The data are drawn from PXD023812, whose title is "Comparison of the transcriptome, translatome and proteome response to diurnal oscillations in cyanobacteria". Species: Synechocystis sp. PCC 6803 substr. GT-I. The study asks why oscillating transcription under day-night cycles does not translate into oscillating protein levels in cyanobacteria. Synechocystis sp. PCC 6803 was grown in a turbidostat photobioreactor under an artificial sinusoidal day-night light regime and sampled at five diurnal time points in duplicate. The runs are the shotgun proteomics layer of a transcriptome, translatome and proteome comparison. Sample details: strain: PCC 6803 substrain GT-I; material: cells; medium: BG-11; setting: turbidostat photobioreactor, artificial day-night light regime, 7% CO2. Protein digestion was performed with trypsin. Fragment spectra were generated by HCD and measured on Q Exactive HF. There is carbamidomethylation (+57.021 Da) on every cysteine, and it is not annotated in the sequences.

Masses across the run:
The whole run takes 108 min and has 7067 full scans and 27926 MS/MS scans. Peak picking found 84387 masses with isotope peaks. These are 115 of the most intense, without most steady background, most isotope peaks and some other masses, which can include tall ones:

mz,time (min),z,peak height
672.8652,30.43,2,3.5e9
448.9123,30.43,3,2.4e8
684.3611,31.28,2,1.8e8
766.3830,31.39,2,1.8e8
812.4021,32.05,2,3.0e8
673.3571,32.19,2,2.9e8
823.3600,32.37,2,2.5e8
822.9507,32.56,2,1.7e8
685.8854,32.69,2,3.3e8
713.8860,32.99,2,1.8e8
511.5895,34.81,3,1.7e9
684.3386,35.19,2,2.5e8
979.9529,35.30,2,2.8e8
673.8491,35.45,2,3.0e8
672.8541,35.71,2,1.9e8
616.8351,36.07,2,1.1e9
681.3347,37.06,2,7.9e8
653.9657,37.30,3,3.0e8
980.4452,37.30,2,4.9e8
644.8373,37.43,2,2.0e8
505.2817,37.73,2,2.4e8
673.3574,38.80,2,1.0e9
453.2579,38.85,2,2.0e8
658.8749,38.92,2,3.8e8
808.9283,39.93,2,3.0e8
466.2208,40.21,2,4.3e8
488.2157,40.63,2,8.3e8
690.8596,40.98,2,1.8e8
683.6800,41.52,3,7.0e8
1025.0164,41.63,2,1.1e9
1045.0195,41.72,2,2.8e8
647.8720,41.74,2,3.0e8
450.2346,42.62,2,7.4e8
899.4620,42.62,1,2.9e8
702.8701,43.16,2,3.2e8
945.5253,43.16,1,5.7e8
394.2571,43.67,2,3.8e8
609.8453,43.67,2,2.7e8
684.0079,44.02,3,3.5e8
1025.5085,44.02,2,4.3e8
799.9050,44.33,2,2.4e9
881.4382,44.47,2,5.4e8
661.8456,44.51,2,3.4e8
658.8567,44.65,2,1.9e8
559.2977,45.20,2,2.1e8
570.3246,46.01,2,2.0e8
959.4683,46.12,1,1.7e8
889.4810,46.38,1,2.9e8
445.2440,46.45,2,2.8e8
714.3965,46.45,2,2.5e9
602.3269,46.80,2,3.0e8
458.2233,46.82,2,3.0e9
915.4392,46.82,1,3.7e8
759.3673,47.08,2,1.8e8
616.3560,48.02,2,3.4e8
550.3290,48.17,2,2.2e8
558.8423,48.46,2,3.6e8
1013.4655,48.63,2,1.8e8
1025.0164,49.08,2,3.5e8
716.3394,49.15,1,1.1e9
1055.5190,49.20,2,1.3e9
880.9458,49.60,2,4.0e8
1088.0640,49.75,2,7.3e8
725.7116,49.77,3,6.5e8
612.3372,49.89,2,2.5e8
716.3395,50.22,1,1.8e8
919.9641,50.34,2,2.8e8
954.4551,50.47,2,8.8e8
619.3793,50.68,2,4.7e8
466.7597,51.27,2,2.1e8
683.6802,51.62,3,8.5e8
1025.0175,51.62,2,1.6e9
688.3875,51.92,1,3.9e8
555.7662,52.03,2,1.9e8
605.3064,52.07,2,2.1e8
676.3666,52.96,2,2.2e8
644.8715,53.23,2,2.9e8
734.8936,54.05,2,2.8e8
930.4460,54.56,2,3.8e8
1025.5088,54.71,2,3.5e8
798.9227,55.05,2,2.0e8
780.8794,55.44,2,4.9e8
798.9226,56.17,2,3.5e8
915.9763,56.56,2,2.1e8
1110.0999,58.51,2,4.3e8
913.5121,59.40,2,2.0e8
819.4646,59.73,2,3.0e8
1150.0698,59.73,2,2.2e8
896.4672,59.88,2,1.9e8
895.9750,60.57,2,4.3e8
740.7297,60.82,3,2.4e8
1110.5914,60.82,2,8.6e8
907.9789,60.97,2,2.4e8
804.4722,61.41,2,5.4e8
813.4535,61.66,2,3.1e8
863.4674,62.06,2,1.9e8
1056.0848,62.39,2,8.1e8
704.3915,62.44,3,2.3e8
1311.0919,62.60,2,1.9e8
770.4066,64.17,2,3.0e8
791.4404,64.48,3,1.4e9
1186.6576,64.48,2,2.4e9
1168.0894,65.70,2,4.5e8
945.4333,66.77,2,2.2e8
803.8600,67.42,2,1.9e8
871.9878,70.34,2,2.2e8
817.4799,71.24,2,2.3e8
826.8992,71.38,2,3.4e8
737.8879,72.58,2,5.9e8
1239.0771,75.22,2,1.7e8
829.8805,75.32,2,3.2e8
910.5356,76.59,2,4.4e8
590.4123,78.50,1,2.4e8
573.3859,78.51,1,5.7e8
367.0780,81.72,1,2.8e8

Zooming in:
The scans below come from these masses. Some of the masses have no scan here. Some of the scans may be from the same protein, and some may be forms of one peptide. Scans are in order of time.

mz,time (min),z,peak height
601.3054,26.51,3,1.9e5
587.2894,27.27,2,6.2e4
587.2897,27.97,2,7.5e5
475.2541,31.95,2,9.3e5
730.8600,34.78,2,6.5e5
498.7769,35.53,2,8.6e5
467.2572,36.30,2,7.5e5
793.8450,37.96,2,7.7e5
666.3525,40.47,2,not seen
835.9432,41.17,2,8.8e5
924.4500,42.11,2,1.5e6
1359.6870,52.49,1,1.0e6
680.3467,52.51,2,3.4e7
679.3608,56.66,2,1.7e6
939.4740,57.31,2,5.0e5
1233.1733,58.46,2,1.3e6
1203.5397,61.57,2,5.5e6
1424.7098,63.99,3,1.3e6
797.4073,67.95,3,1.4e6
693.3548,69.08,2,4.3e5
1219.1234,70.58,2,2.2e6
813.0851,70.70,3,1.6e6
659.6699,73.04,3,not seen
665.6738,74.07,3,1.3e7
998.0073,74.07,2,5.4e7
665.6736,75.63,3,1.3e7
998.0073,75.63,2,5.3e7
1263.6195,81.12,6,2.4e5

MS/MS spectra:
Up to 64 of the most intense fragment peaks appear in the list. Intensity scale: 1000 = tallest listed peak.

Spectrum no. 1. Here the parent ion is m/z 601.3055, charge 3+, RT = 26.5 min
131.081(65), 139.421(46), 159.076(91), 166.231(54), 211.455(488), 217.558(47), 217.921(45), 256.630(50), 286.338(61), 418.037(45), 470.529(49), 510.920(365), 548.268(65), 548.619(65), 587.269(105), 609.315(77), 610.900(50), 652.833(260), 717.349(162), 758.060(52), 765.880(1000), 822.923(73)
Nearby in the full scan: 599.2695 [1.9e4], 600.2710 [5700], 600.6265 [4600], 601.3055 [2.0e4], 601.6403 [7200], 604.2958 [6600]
Ranking:
  SALPESESARTEQALGR, high
From: Putative diflavin flavoprotein A 3 (dfa3, P74373)
Marked peaks: a2 131.081, b2 159.076, y14+++ 510.920, y15+++ 548.619, y11++ 609.315, y12++ 652.833, y13++ 717.349, y14++ 765.880

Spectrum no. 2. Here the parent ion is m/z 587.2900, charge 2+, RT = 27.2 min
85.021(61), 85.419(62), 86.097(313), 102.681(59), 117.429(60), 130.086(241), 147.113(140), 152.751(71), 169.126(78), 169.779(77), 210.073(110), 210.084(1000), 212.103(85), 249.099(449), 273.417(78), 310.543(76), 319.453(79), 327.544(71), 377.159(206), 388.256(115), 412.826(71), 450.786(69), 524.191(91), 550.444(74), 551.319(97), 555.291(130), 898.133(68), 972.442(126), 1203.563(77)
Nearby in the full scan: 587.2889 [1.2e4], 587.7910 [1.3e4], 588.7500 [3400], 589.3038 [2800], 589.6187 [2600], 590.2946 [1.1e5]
Ranking:
  [-17.0265]-QHQM[+15.9949]VYGALK, very high
From: Uncharacterized protein ssr3122 (ssr3122, P73055)
Marked peaks: L/I immonium 86.097, y1-NH3 130.086, y1 147.113, b2 249.099, b3 377.159, y4 388.256, b4 524.191, y5 551.319, precursor-CH4SO++ 555.291

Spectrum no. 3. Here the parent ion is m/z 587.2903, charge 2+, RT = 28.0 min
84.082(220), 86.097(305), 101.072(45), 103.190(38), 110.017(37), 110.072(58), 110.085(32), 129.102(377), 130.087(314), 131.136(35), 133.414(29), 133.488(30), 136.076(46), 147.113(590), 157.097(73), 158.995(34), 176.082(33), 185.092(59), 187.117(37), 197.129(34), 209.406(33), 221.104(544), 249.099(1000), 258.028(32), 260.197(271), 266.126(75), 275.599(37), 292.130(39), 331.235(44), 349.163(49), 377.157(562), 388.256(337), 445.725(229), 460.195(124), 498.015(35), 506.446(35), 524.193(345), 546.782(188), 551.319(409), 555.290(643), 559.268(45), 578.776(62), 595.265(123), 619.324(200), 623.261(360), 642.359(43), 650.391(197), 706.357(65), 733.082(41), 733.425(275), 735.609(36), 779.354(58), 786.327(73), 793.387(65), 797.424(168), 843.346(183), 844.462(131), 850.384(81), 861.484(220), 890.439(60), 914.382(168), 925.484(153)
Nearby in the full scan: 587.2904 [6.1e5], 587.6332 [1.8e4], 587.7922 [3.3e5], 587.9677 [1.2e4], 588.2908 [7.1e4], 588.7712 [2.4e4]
Same precursor as scan 2. Shared peaks include scan 2's b2, b3, b4, y1, y4 and y5.
Ranking:
  [-17.0265]-QHQM[+15.9949]VYGALK, very high
From: Uncharacterized protein ssr3122 (ssr3122, P73055)
Marked peaks: K-NH3 immonium 84.082, L/I immonium 86.097, Q immonium 101.072, H immonium 110.072, y1-H2O 129.102, y1-NH3 130.087, Y immonium 136.076, y1 147.113, a2 221.104, b2 249.099, y2 260.197, HQ internal 266.126, YGA internal 292.130, y3 331.235, a3 349.163, b3 377.157, y4 388.256, b4-CH4SO 460.195, b4 524.193, y5 551.319, precursor-CH4SO++ 555.290, precursor-NH3++ 578.776, a5 595.265, b5 623.261, y6 650.391, y7-CH4SO 733.425, b6 786.327, y7 797.424, b7 843.346, b8-CH4SO 850.384, y8-CH4SO 861.484, b8 914.382, y8 925.484

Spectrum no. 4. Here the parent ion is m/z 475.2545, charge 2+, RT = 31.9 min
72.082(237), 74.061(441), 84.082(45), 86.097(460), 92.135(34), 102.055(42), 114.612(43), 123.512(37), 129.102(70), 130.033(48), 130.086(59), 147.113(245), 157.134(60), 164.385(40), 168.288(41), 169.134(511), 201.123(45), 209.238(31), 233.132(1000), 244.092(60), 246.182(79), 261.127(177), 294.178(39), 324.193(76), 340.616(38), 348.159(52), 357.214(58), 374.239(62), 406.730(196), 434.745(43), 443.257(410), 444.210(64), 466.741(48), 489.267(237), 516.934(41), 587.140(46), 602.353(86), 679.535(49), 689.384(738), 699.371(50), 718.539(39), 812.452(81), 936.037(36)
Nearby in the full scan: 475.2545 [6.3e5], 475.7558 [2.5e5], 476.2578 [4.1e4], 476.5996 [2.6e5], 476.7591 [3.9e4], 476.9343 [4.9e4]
Ranking:
  M[+15.9949]ISLDQVK, very high
From: Uncharacterized protein ssr3122 (ssr3122, P73055)
Marked peaks: V immonium 72.082, K-NH3 immonium 84.082, L/I immonium 86.097, y1-H2O 129.102, y1-NH3 130.086, y1 147.113, IS internal 201.123, a2 233.132, DQ internal 244.092, y2 246.182, b2 261.127, b3 348.159, y3-NH3 357.214, y3 374.239, precursor-CH4SO++ 443.257, SLDQ internal 444.210, precursor-NH3++ 466.741, y4 489.267, y5 602.353, y6 689.384

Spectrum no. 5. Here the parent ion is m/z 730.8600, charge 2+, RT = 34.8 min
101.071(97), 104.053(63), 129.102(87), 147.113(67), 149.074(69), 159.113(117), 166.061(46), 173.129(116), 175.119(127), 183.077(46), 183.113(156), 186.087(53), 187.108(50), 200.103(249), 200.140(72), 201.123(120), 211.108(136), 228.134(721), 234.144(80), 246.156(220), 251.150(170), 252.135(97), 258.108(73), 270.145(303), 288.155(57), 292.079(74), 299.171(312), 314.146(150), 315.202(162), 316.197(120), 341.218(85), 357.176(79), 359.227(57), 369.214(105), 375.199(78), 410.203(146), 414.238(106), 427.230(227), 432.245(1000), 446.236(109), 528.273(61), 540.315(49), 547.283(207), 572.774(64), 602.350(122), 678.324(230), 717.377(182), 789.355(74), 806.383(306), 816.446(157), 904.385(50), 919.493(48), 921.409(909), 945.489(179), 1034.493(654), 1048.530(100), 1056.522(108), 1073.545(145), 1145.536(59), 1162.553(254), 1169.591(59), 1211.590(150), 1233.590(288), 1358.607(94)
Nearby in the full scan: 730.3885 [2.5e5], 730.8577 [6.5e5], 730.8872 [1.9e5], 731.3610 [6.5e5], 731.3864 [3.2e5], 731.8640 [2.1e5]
Ranking:
  LNAQIDQMTAEAR, very high
From: Sll1863 protein (sll1863, P74485)
Marked peaks: Q immonium 101.071, M immonium 104.053, y1 175.119, NA internal 186.087, AQ internal 200.103, a2 200.140, b2-NH3 211.108, b2 228.134, y2 246.156, b3 299.171, NAQ internal 314.146, QID internal 357.176, y3 375.199, b4-NH3 410.203, b4 427.230, y4 446.236, b5 540.315, y5 547.283, y10-H2O++ 572.774, y6 678.324, y7-NH3 789.355, y7 806.383, y8-NH3 904.385, y8 921.409, y9 1034.493, y10-NH3 1145.536, y10 1162.553, y11 1233.590
Looks chimeric with: LSSVQEVDGIPTSK [z=2] - y1 147.113, b2 201.123, y2 234.144, b3 288.155, y4 432.245, y6 602.350, y7 717.377, y8 816.446, y9 945.489, y10 1073.545

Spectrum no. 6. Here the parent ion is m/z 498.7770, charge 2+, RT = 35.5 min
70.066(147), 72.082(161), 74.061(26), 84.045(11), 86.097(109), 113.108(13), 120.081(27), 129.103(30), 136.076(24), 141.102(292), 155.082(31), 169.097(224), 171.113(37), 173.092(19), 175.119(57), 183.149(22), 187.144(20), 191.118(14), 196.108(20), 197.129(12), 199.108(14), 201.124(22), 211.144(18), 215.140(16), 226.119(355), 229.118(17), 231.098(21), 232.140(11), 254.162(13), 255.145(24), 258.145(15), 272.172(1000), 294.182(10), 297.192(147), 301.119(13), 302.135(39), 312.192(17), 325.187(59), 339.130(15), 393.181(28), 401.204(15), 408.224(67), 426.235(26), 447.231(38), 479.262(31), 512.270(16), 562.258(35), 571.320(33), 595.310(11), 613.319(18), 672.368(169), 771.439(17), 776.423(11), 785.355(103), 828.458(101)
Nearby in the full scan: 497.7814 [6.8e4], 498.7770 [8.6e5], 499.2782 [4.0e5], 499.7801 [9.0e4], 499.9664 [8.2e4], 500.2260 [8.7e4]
Ranking:
  [+26.0157]-AAGVTALDPR, high
From: Phosphoribulokinase (prk, P37101)
Marked peaks: P immonium 70.066, V immonium 72.082, T immonium 74.061, L/I immonium 86.097, a2 141.102, TA-H2O internal 155.082, b2 169.097, TA internal 173.092, y1 175.119, VT internal 201.124, b3 226.119, LD internal 229.118, y2-H2O 254.162, y2-NH3 255.145, GVT internal 258.145, y2 272.172, a4 297.192, b4 325.187, TALD internal 401.204, b5-H2O 408.224, b5 426.235, b6-H2O 479.262, y5 571.320, y6 672.368, y7 771.439, y8 828.458

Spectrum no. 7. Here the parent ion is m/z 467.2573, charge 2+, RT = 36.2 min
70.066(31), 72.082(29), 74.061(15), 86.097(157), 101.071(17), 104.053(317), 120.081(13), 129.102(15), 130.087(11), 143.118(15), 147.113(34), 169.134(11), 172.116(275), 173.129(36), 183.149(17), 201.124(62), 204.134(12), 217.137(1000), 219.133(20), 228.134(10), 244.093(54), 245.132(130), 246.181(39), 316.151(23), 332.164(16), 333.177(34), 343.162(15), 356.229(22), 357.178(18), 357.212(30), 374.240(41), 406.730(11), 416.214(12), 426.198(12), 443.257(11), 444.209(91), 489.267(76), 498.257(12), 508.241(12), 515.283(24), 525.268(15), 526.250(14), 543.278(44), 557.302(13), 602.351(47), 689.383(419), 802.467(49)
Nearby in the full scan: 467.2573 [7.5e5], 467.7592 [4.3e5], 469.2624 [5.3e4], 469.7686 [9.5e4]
Relative to scan 4, the neutral mass is about 15.99 Da lighter. Shared peaks include that scan's y1, y2, y3, y4, y5 and y6. Moved by the same mass: scan 4's b2 to 245.132, b3 to 332.164.
Ranking:
  MISLDQVK, very high
From: Uncharacterized protein ssr3122 (ssr3122, P73055)
Marked peaks: V immonium 72.082, L/I immonium 86.097, Q immonium 101.071, M immonium 104.053, y1-H2O 129.102, y1-NH3 130.087, y1 147.113, IS-CO internal 173.129, IS internal 201.124, a2 217.137, QV internal 228.134, DQ internal 244.093, b2 245.132, y2 246.181, SLD internal 316.151, b3 332.164, DQV internal 343.162, y3-H2O 356.229, LDQ internal 357.178, y3-NH3 357.212, y3 374.240, SLDQ internal 444.209, y4 489.267, y5 602.351, y6 689.383, y7 802.467

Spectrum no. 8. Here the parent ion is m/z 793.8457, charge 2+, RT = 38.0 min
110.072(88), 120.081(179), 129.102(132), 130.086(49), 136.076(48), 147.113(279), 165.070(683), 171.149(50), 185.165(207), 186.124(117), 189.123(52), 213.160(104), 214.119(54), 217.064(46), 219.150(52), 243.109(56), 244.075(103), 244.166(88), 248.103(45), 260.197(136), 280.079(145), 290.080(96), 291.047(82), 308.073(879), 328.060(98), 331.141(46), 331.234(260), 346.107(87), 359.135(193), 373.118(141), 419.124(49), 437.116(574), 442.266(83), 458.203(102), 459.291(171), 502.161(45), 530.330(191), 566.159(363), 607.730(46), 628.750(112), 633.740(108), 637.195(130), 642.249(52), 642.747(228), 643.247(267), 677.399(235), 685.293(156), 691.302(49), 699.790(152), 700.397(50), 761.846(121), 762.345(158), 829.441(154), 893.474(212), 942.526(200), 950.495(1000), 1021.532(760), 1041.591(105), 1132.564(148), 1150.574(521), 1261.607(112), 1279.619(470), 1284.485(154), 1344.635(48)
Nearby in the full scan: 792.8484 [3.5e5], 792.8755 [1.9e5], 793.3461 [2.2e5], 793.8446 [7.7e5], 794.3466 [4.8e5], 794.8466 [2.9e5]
Ranking:
  M[+15.9949]CEEAGTDFAQALK, very high
From: Putative diflavin flavoprotein A 3 (dfa3, P74373)
Marked peaks: F immonium 120.081, y1-H2O 129.102, y1-NH3 130.086, y1 147.113, b2-CH4SO 244.075, y2 260.197, a2 280.079, CE internal 290.080, b2 308.073, y3 331.234, b3-CH4SO 373.118, CEE internal 419.124, b3 437.116, y4-NH3 442.266, y4 459.291, b4-CH4SO 502.161, y5 530.330, b4 566.159, b5 637.195, y6 677.399, precursor-CH4SO++ 761.846, precursor-CH4SO++ iso1 762.345, y8 893.474, y9 950.495, y10 1021.532, y11-H2O 1132.564, y11 1150.574, y12-H2O 1261.607, y12 1279.619

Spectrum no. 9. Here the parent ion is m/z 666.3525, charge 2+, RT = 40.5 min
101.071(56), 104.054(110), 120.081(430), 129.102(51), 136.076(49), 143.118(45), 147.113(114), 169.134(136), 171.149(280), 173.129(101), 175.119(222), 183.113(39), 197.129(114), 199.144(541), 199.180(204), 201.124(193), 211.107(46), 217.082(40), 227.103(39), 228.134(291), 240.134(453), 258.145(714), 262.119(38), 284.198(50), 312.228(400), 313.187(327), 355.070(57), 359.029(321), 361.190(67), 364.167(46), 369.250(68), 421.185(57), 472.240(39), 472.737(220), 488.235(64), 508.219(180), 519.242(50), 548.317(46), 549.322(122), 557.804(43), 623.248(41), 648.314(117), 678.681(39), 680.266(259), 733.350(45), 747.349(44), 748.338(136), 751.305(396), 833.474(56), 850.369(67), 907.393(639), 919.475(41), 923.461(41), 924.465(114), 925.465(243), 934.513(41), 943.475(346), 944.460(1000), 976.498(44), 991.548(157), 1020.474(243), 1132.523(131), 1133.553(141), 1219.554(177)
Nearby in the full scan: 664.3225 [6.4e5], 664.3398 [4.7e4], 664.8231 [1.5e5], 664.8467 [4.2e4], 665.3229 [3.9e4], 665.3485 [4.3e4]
Ranking:
  VVLIGVAGDSGCGK, very high
From: Phosphoribulokinase (prk, P37101)
Marked peaks: y1-H2O 129.102, y1 147.113, a2 171.149, b2 199.144, GVA internal 228.134, LIG internal 284.198, b3 312.228, y3 364.167, y4 421.185, y5 508.219, y6 623.248, y7 680.266, y8 751.305, y9 850.369, y10 907.393, y11 1020.474, y12 1133.553

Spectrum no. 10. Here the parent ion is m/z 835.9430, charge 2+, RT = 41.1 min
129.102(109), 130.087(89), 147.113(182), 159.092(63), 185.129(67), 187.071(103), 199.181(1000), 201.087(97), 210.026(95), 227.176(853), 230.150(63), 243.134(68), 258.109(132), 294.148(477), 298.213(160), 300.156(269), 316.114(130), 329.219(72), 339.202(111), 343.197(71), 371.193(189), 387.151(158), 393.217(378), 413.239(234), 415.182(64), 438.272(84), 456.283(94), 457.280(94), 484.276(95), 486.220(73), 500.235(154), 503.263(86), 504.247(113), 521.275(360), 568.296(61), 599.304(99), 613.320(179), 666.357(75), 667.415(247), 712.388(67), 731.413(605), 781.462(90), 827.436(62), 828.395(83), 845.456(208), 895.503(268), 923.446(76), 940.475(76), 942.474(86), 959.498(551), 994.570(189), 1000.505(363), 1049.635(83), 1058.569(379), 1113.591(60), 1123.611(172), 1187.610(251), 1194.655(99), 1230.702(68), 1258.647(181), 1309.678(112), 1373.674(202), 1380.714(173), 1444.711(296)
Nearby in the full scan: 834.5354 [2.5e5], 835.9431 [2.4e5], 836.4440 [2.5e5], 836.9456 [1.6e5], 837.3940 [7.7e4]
Ranking:
  LLADAEVNNPIQVM[+15.9949]K, very high
From: Putative diflavin flavoprotein A 3 (dfa3, P74373)
Marked peaks: y1-H2O 129.102, y1-NH3 130.087, y1 147.113, LA internal 185.129, AD internal 187.071, a2 199.181, AE internal 201.087, b2 227.176, y2-CH4SO 230.150, ADA internal 258.109, y2 294.148, b3 298.213, LAD internal 300.156, DAE internal 316.114, y3-CH4SO 329.219, PIQ internal 339.202, LADA internal 371.193, ADAE internal 387.151, y3 393.217, b4 413.239, DAEV internal 415.182, PIQV internal 438.272, a5 456.283, y4-CH4SO 457.280, b5 484.276, y4-H2O 503.263, y4-NH3 504.247, y4 521.275, b6 613.320, y6-CH4SO 667.415, b7 712.388, y6 731.413, y7-CH4SO 781.462, precursor-NH3++ 827.436, y7 845.456, y8-CH4SO 895.503, b9-NH3 923.446, b9 940.475, y8-NH3 942.474, y8 959.498, y9-CH4SO 994.570, y9 1058.569, y10-CH4SO 1123.611, y10 1187.610, y11-CH4SO 1194.655, y11 1258.647, y12-CH4SO 1309.678, y12 1373.674, y13-CH4SO 1380.714, y13 1444.711

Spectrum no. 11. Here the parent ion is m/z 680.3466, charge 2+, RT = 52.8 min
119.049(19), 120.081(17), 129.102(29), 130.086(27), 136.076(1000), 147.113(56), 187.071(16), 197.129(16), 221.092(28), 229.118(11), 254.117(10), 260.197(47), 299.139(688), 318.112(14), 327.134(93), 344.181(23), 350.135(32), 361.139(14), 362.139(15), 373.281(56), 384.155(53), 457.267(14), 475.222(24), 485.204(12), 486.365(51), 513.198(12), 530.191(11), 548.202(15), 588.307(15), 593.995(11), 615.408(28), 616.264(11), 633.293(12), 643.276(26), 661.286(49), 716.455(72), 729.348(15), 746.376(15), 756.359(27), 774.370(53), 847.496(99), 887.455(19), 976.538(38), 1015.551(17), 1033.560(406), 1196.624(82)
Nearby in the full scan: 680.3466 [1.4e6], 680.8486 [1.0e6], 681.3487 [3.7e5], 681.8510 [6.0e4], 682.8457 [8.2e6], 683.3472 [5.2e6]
Ranking:
  YYGEMTELLLK, very high
From: Phosphoribulokinase (prk, P37101)
Marked peaks: y1-H2O 129.102, y1-NH3 130.086, Y immonium 136.076, y1 147.113, GE internal 187.071, YG internal 221.092, y2 260.197, a2 299.139, GEM internal 318.112, b2 327.134, TEL internal 344.181, YGE internal 350.135, EMT internal 362.139, y3 373.281, b3 384.155, TELL internal 457.267, MTEL internal 475.222, a4 485.204, y4 486.365, b4 513.198, y5 615.408, y6 716.455, y7 847.496, y8 976.538, y9-H2O 1015.551, y9 1033.560, y10 1196.624

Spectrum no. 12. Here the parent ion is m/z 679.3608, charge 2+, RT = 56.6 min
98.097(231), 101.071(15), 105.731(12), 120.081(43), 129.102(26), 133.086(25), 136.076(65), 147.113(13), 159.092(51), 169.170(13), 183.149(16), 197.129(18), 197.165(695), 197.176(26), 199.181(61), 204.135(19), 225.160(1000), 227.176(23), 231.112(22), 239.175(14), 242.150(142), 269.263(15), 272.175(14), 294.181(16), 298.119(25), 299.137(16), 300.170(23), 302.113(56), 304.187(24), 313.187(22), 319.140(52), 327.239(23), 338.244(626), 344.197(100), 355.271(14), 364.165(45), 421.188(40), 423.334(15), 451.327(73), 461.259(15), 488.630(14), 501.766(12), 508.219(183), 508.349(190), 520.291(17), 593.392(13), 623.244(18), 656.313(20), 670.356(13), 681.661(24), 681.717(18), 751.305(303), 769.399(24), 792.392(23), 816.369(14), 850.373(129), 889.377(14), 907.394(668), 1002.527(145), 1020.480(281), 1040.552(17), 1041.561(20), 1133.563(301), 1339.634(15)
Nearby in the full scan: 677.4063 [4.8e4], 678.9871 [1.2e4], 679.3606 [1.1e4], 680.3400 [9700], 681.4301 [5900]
Against scan 9, this peptide measures about 26.02 Da heavier. Recurring here: that scan's y4, y5, y6, y8, y9, y10, y11 and y12. Shifted by that mass: that scan's b2 to 225.160, b3 to 338.244.
Ranking:
  [+26.0157]-VVLIGVAGDSGCGK, high
From: Phosphoribulokinase (prk, P37101)
Marked peaks: a1 98.097, y1-H2O 129.102, y1 147.113, a2 197.165, LI-CO internal 199.181, y2 204.135, b2 225.160, LI internal 227.176, b3 338.244, y3 364.165, y4 421.188, a4 423.334, b4 451.327, y5 508.219, b5 508.349, y6 623.244, precursor-H2O++ 670.356, y8 751.305, y9 850.373, y10-H2O 889.377, y10 907.394, y11 1020.480, y12 1133.563

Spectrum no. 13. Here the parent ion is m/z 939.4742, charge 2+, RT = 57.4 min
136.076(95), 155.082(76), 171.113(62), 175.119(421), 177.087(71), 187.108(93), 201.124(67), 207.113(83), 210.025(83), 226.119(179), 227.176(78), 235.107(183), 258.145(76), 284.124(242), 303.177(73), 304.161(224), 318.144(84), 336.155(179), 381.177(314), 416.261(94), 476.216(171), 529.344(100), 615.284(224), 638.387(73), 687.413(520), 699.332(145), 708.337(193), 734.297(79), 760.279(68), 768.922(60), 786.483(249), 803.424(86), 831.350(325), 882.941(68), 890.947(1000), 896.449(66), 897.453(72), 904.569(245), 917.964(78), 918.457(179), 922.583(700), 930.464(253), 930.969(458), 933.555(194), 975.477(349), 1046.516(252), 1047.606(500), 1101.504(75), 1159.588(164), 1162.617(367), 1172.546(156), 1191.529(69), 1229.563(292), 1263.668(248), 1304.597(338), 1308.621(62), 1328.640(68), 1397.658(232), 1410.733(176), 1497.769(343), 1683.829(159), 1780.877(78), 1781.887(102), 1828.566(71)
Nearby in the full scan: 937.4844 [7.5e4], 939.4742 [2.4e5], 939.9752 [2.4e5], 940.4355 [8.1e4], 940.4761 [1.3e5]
Ranking:
  PPGESFTDNFVGTLIQR, very high
From: Putative diflavin flavoprotein A 3 (dfa3, P74373)
Marked peaks: PG internal 155.082, y1 175.119, SF-CO internal 207.113, LI internal 227.176, SF internal 235.107, VGT internal 258.145, PGE internal 284.124, y2 303.177, SFT-H2O internal 318.144, SFT internal 336.155, b4 381.177, y3 416.261, DNFV internal 476.216, y4 529.344, y6 687.413, y7 786.483, b8 831.350, y16++ 890.947, precursor-H2O++ 930.464, precursor-H2O++ iso1 930.969, y8 933.555, y10 1162.617, b11 1191.529, y11 1263.668, y12 1410.733, y13 1497.769, y15 1683.829, y16 1780.877, y16 iso1 1781.887

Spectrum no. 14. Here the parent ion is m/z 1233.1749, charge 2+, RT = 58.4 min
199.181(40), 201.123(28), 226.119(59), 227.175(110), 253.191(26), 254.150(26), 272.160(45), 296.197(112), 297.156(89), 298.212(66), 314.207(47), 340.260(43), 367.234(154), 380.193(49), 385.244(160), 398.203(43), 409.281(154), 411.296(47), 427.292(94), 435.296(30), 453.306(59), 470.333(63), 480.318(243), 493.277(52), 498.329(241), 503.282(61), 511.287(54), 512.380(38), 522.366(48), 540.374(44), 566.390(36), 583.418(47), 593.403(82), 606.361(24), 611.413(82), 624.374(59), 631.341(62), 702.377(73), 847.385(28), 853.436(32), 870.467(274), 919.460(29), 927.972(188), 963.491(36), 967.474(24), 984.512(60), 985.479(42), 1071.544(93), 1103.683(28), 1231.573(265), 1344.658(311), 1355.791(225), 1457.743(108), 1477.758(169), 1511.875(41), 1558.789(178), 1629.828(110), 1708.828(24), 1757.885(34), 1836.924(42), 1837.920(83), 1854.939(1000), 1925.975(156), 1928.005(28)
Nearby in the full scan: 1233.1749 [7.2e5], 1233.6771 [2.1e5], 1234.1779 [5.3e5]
Ranking:
  LLLSLAPQATIICSNPAAQNLEK, very high
From: Putative diflavin flavoprotein A 3 (dfa3, P74373)
Marked peaks: a2 199.181, LS internal 201.123, PQ internal 226.119, b2 227.175, SLA-H2O internal 254.150, SLA internal 272.160, LLS-H2O internal 296.197, APQ internal 297.156, LLS internal 314.207, b3 340.260, LSLA internal 385.244, PQAT internal 398.203, b4-H2O 409.281, b4 427.292, y4 503.282, PQATI internal 511.287, a5 512.380, b5-H2O 522.366, b5 540.374, a6 583.418, b6-H2O 593.403, b6 611.413, PQATII internal 624.374, y5 631.341, y6 702.377, y8-NH3 853.436, y8 870.467, y17-NH3++ 919.460, y17++ 927.972, y18++ 963.491, y9 984.512, y10 1071.544, b11-H2O 1103.683, y11 1231.573, y12 1344.658, y13 1457.743, y14 1558.789, y15 1629.828, y16 1757.885, y17-H2O 1836.924, y17-NH3 1837.920, y17 1854.939, y18 1925.975

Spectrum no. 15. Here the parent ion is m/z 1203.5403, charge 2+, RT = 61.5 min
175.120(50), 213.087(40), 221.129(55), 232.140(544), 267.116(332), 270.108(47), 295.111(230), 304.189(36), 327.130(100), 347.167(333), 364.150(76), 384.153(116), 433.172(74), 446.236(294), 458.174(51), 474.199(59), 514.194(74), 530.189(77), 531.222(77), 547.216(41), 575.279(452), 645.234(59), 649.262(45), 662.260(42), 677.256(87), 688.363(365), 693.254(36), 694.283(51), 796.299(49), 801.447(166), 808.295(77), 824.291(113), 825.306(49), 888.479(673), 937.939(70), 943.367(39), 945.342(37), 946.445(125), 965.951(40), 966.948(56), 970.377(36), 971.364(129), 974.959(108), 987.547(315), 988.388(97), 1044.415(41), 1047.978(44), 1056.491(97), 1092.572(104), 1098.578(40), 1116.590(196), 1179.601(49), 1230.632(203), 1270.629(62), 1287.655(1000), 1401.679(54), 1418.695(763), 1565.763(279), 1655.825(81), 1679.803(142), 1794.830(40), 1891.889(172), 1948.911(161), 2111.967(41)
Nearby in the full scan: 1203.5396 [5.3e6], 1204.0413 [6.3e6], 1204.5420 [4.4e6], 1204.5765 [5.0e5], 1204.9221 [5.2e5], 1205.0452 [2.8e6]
Ranking:
  MYYGPDNFMGNEVSLLEVDGR, very high
From: Phosphoribulokinase (prk, P37101)
Marked peaks: y1 175.120, PD internal 213.087, y2 232.140, a2 267.116, GPD internal 270.108, b2 295.111, PDN internal 327.130, y3 347.167, YYG internal 384.153, YGPD internal 433.172, y4 446.236, b3 458.174, PDNF internal 474.199, y5 575.279, PDNFMG internal 662.260, y6 688.363, y7 801.447, b7-NH3 824.291, y8 888.479, y17-NH3++ 937.939, y17++ 946.445, y18-H2O++ 965.951, b8-H2O 970.377, b8-NH3 971.364, y18++ 974.959, y9 987.547, b8 988.388, y19-NH3++ 1047.978, y19++ 1056.491, y10-H2O 1098.578, y10 1116.590, y11 1230.632, y12-NH3 1270.629, y12 1287.655, y13-NH3 1401.679, y13 1418.695, y14 1565.763, y15 1679.803, y16 1794.830, y17 1891.889, y18 1948.911, y19 2111.967

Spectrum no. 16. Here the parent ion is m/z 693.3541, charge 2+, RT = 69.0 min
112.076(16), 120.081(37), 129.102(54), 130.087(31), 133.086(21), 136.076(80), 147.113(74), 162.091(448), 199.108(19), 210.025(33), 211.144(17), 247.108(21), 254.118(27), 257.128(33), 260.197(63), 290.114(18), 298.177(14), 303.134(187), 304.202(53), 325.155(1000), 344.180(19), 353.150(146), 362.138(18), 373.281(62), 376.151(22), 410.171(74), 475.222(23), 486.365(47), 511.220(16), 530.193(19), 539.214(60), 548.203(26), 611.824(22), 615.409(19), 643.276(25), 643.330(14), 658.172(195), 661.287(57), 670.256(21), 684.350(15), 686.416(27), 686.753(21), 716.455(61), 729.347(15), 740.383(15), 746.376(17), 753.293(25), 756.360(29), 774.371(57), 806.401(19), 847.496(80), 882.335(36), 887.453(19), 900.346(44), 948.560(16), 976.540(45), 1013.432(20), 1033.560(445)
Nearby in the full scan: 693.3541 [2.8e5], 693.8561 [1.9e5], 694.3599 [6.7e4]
Against scan 11, the neutral mass is about 26.02 Da heavier. The peaks in common include scan 11's y2, y3, y4, y5, y6, y7, y8 and y9. Shifted by that mass: that scan's b2 to 353.150, b3 to 410.171, b4 to 539.214.
Ranking:
  [+26.0157]-YYGEMTELLLK, moderate
From: Phosphoribulokinase (prk, P37101), if the peptide is right
Marked peaks: y1-H2O 129.102, y1-NH3 130.087, Y immonium 136.076, y1 147.113, a1 162.091, y2 260.197, a2 325.155, TEL internal 344.180, b2 353.150, EMT internal 362.138, y3 373.281, b3 410.171, MTEL internal 475.222, y4 486.365, a4 511.220, b4 539.214, y5 615.409, b5 670.256, precursor-H2O++ 684.350, y6 716.455, b6-H2O 753.293, y7 847.496, b7-H2O 882.335, b7 900.346, y8 976.540, b8 1013.432, y9 1033.560

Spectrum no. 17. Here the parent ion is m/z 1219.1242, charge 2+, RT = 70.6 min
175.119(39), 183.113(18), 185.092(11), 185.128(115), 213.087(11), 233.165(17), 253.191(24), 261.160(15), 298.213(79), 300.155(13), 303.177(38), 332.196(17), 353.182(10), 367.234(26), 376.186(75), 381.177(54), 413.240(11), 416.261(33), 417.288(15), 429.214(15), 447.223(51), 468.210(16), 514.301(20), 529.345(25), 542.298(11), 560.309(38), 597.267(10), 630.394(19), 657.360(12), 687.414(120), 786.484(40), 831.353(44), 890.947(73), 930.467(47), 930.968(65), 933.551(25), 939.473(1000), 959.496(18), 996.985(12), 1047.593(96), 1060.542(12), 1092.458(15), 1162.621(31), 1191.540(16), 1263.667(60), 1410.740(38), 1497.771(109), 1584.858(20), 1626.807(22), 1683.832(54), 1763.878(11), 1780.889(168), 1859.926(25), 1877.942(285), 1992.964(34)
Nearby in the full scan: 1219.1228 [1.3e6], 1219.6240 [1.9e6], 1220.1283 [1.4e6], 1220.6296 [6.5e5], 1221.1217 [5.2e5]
Compared with scan 13, the neutral mass is about 559.30 Da heavier. The peaks in common include scan 13's y8, y10, y11, y12, y13, y15, y16 and y16++.
Ranking:
  IALFDPPGESFTDNFVGTLIQR, very high
From: Putative diflavin flavoprotein A 3 (dfa3, P74373)
Marked peaks: y1 175.119, DP-CO internal 185.092, b2 185.128, DP internal 213.087, LF-CO internal 233.165, LF internal 261.160, b3 298.213, y2 303.177, ALF internal 332.196, LFD internal 376.186, PPGE internal 381.177, y3 416.261, ALFD internal 447.223, PPGES internal 468.210, y4 529.345, b5-H2O 542.298, b5 560.309, y5 630.394, b6 657.360, y6 687.414, y7 786.484, y16++ 890.947, y17-H2O++ 930.467, y17-NH3++ 930.968, y8 933.551, y17++ 939.473, y18++ 996.985, y9 1047.593, y10 1162.621, y11 1263.667, y12 1410.740, y13 1497.771, y14 1626.807, y15 1683.832, y16 1780.889, y17-H2O 1859.926, y17 1877.942, y18 1992.964

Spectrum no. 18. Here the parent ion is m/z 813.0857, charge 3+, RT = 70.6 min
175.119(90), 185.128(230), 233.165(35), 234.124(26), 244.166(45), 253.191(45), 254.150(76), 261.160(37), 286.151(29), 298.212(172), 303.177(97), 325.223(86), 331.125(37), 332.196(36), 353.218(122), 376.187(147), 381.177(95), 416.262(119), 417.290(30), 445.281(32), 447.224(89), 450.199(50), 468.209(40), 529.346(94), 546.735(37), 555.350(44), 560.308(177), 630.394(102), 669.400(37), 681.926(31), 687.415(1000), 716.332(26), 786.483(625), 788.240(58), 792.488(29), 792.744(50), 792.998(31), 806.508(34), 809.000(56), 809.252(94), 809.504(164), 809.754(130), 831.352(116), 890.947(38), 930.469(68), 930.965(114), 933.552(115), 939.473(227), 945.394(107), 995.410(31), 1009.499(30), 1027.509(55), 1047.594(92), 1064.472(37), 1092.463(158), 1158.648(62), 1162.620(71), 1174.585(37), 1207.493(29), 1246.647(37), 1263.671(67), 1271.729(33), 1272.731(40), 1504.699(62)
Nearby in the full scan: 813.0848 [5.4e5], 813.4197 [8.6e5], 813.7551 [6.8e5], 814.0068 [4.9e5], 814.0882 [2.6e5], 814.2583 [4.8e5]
The same neutral mass as scan 17, in a different charge state and at about the same time. Recurring here: that scan's y6, y7, y8, y9, y10, y11, y16++ and y17++.
Ranking:
  IALFDPPGESFTDNFVGTLIQR, very high
From: Putative diflavin flavoprotein A 3 (dfa3, P74373)
Marked peaks: y1 175.119, b2 185.128, LF-CO internal 233.165, LF internal 261.160, y2-NH3 286.151, b3 298.212, y2 303.177, TDN internal 331.125, ALF internal 332.196, LFD internal 376.187, PPGE internal 381.177, y3 416.262, b4 445.281, ALFD internal 447.224, PPGES internal 468.209, y4 529.346, b5 560.308, y5 630.394, y6-H2O 669.400, y6 687.415, y7 786.483, y16++ 890.947, y17-H2O++ 930.469, y17-NH3++ 930.965, y8 933.552, y17++ 939.473, b10-H2O 1009.499, b10 1027.509, y9 1047.594, y10 1162.620, b11 1174.585, y11-NH3 1246.647, y11 1263.671, b14 1504.699

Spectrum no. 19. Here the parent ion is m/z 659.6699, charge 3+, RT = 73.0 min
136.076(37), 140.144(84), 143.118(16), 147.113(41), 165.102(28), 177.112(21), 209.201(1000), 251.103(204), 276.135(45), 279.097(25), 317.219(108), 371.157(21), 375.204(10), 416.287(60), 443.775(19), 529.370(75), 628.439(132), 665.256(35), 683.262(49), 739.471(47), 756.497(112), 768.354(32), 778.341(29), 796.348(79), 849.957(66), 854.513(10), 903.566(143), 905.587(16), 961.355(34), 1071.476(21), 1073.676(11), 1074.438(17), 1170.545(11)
Ranking:
  DYPGTDN[-17.0265]GTGLFQVLVGLK, moderate
From: Phosphoribulokinase (prk, P37101), if the peptide is right
Marked peaks: Y immonium 136.076, y1 147.113, a2 251.103, FQ internal 276.135, b2 279.097, y3 317.219, PGTD internal 371.157, FQV internal 375.204, y4 416.287, y8-NH3++ 443.775, y5 529.370, y6 628.439, y7-NH3 739.471, y7 756.497, y17++ 849.957, y8 903.566, b10 961.355, y10 1073.676, b11 1074.438

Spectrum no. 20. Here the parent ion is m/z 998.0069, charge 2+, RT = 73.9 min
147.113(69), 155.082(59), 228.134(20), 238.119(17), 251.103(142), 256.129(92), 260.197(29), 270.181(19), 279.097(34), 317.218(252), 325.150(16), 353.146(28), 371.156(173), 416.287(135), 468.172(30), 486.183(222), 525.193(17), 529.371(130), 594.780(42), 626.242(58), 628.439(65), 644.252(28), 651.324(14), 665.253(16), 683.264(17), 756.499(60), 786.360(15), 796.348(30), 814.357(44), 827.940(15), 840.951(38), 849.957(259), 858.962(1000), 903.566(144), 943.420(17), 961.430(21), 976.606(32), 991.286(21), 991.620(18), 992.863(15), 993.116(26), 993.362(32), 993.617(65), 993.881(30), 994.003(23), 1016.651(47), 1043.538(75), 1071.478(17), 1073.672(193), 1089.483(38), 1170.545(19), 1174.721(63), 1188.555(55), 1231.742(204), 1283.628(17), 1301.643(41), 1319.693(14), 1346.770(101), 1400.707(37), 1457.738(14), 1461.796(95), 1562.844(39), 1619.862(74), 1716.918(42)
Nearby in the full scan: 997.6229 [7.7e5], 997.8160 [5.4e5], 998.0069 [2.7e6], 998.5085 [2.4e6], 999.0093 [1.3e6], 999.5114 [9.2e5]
Ranking:
  DYPGTDN[+0.9840]GTGLFQVLVGLK, very high
From: Phosphoribulokinase (prk, P37101)
Marked peaks: y1 147.113, PG internal 155.082, QV internal 228.134, PGT-H2O internal 238.119, a2 251.103, PGT internal 256.129, y2 260.197, LVG internal 270.181, b2 279.097, y3 317.218, PGTD internal 371.156, y4 416.287, PGTDN[+0.9840] internal 486.183, y5 529.371, y6 628.439, y7 756.499, y17-H2O++ 849.957, y17++ 858.962, y8 903.566, y9 1016.651, y10 1073.672, y11 1174.721, y12 1231.742, y13 1346.770, y14 1461.796, y15 1562.844, y16 1619.862, y17 1716.918

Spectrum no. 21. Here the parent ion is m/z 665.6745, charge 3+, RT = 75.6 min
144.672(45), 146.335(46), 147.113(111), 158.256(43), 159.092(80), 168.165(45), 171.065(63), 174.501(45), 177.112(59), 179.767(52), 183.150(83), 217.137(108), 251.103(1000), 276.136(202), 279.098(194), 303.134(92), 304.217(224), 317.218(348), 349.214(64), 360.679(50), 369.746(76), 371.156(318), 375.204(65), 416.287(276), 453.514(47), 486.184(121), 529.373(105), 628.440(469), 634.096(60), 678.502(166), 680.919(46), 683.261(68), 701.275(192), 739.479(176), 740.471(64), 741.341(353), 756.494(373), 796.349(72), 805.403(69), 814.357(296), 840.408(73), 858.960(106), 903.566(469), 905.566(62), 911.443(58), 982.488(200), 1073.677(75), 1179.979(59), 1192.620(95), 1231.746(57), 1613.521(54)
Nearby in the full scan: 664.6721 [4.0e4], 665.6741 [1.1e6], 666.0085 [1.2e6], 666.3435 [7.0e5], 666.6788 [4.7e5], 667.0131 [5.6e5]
The same neutral mass as scan 20, at another charge, but 2 min later. The peaks in common include that scan's y4, y5, y6, y7, y8, y10, y12 and y17++.
Ranking:
  DYPGTDN[+0.9840]GTGLFQVLVGLK, high
From: Phosphoribulokinase (prk, P37101)
Marked peaks: y1 147.113, a2 251.103, FQ internal 276.136, b2 279.098, y3 317.218, PGTD internal 371.156, FQV internal 375.204, y4 416.287, PGTDN[+0.9840] internal 486.184, y5 529.373, y6 628.440, y7-NH3 739.479, y7 756.494, y17++ 858.960, y8 903.566, y10 1073.677, y12 1231.746

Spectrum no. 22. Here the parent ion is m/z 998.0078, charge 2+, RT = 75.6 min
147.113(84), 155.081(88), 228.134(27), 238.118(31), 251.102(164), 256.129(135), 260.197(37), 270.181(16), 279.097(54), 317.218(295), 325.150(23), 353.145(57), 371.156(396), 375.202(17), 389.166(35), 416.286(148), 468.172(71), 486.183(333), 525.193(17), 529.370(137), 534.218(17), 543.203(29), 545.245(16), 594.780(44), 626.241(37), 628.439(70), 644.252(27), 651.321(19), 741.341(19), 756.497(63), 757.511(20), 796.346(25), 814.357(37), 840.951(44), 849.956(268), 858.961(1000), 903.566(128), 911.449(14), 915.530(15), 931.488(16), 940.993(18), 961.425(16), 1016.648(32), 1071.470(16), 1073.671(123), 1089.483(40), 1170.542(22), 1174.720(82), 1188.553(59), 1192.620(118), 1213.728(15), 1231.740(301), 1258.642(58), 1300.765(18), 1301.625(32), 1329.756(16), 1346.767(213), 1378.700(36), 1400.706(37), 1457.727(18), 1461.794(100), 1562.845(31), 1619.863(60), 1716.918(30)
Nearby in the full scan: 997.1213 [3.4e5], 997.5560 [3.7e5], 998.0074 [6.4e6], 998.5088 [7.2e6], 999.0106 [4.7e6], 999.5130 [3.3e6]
The same neutral mass as scan 21, at another charge and at about the same time. Shared peaks include scan 21's y4, y5, y6, y7, y8, y10, y12 and y17++.
Ranking:
  DYPGTDN[+0.9840]GTGLFQVLVGLK, very high
From: Phosphoribulokinase (prk, P37101)
Marked peaks: y1 147.113, PG internal 155.081, QV internal 228.134, PGT-H2O internal 238.118, a2 251.102, PGT internal 256.129, y2 260.197, LVG internal 270.181, b2 279.097, y3 317.218, PGTD internal 371.156, FQV internal 375.202, y4 416.286, PGTDN[+0.9840] internal 486.183, y5 529.370, b5 534.218, PGTDN[+0.9840]G internal 543.203, y6 628.439, y7 756.497, y17-H2O++ 849.956, y17++ 858.961, y8 903.566, y18-H2O++ 931.488, y9 1016.648, y10 1073.671, y11 1174.720, y12-H2O 1213.728, y12 1231.740, y13 1346.767, y14 1461.794, y15 1562.845, y16 1619.863, y17 1716.918

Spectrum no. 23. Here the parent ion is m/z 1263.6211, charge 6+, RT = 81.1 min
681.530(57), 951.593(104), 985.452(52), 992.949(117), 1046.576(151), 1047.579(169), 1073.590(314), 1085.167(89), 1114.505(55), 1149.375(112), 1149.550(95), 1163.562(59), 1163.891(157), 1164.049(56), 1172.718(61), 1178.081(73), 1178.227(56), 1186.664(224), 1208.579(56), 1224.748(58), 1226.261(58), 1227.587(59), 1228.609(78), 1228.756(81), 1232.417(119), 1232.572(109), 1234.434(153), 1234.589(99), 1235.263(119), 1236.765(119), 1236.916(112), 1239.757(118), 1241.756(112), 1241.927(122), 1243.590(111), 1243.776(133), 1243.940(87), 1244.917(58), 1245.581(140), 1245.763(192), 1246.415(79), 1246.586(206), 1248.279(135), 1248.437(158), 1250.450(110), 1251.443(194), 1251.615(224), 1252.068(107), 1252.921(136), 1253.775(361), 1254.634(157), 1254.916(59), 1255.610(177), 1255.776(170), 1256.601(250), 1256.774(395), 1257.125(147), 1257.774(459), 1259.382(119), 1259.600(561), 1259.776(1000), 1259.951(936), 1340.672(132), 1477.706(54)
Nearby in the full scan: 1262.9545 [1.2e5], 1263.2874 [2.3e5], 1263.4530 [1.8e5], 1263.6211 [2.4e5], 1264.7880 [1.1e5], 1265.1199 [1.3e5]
Ranking: none found

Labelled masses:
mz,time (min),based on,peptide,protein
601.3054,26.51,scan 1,SALPESESARTEQALGR,dfa3
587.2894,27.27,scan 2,[-17.0265]-QHQM[+15.9949]VYGALK,ssr3122
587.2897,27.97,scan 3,[-17.0265]-QHQM[+15.9949]VYGALK,ssr3122
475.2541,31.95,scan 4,M[+15.9949]ISLDQVK,ssr3122
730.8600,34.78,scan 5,LNAQIDQMTAEAR,Sll1863 protein (P74485)
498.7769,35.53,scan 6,[+26.0157]-AAGVTALDPR,prk
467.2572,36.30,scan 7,MISLDQVK,ssr3122
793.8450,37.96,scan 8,M[+15.9949]CEEAGTDFAQALK,dfa3
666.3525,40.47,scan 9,VVLIGVAGDSGCGK,prk
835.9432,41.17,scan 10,LLADAEVNNPIQVM[+15.9949]K,dfa3
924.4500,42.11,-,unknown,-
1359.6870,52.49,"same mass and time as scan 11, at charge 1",YYGEMTELLLK,prk
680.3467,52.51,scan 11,YYGEMTELLLK,prk
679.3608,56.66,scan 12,[+26.0157]-VVLIGVAGDSGCGK,prk
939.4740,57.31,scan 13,PPGESFTDNFVGTLIQR,dfa3
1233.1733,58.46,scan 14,LLLSLAPQATIICSNPAAQNLEK,dfa3
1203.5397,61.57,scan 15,MYYGPDNFMGNEVSLLEVDGR,prk
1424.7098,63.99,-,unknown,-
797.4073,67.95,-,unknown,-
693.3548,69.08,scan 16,[+26.0157]-YYGEMTELLLK (uncertain),"prk, if the peptide is right"
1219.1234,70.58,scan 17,IALFDPPGESFTDNFVGTLIQR,dfa3
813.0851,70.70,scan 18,IALFDPPGESFTDNFVGTLIQR,dfa3
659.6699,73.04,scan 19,DYPGTDN[-17.0265]GTGLFQVLVGLK (uncertain),"prk, if the peptide is right"
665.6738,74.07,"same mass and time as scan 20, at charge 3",DYPGTDN[+0.9840]GTGLFQVLVGLK,prk
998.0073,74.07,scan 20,DYPGTDN[+0.9840]GTGLFQVLVGLK,prk
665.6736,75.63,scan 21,DYPGTDN[+0.9840]GTGLFQVLVGLK,prk
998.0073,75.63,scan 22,DYPGTDN[+0.9840]GTGLFQVLVGLK,prk
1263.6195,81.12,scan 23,unknown,-

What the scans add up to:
- Scans 1, 8, 10, 13, 14, 17 and 18: 6 peptides of Putative diflavin flavoprotein A 3 (dfa3, P74373). These scans cover residues 74-95, 119-156, 412-425 and 435-451 of its 597 residues.
- Scans 2, 3, 4 and 7: 2 peptides of Uncharacterized protein ssr3122 (ssr3122, P73055). These scans cover residues 1-8 and 48-57 of its 85 residues.
- Scans 6, 9, 11, 12, 15, 20, 21 and 22: 5 peptides of Phosphoribulokinase (prk, P37101). These scans cover residues 8-21, 55-64, 242-262, 283-293 and 296-314 of its 332 residues. Scans 16 and 19 may belong here too.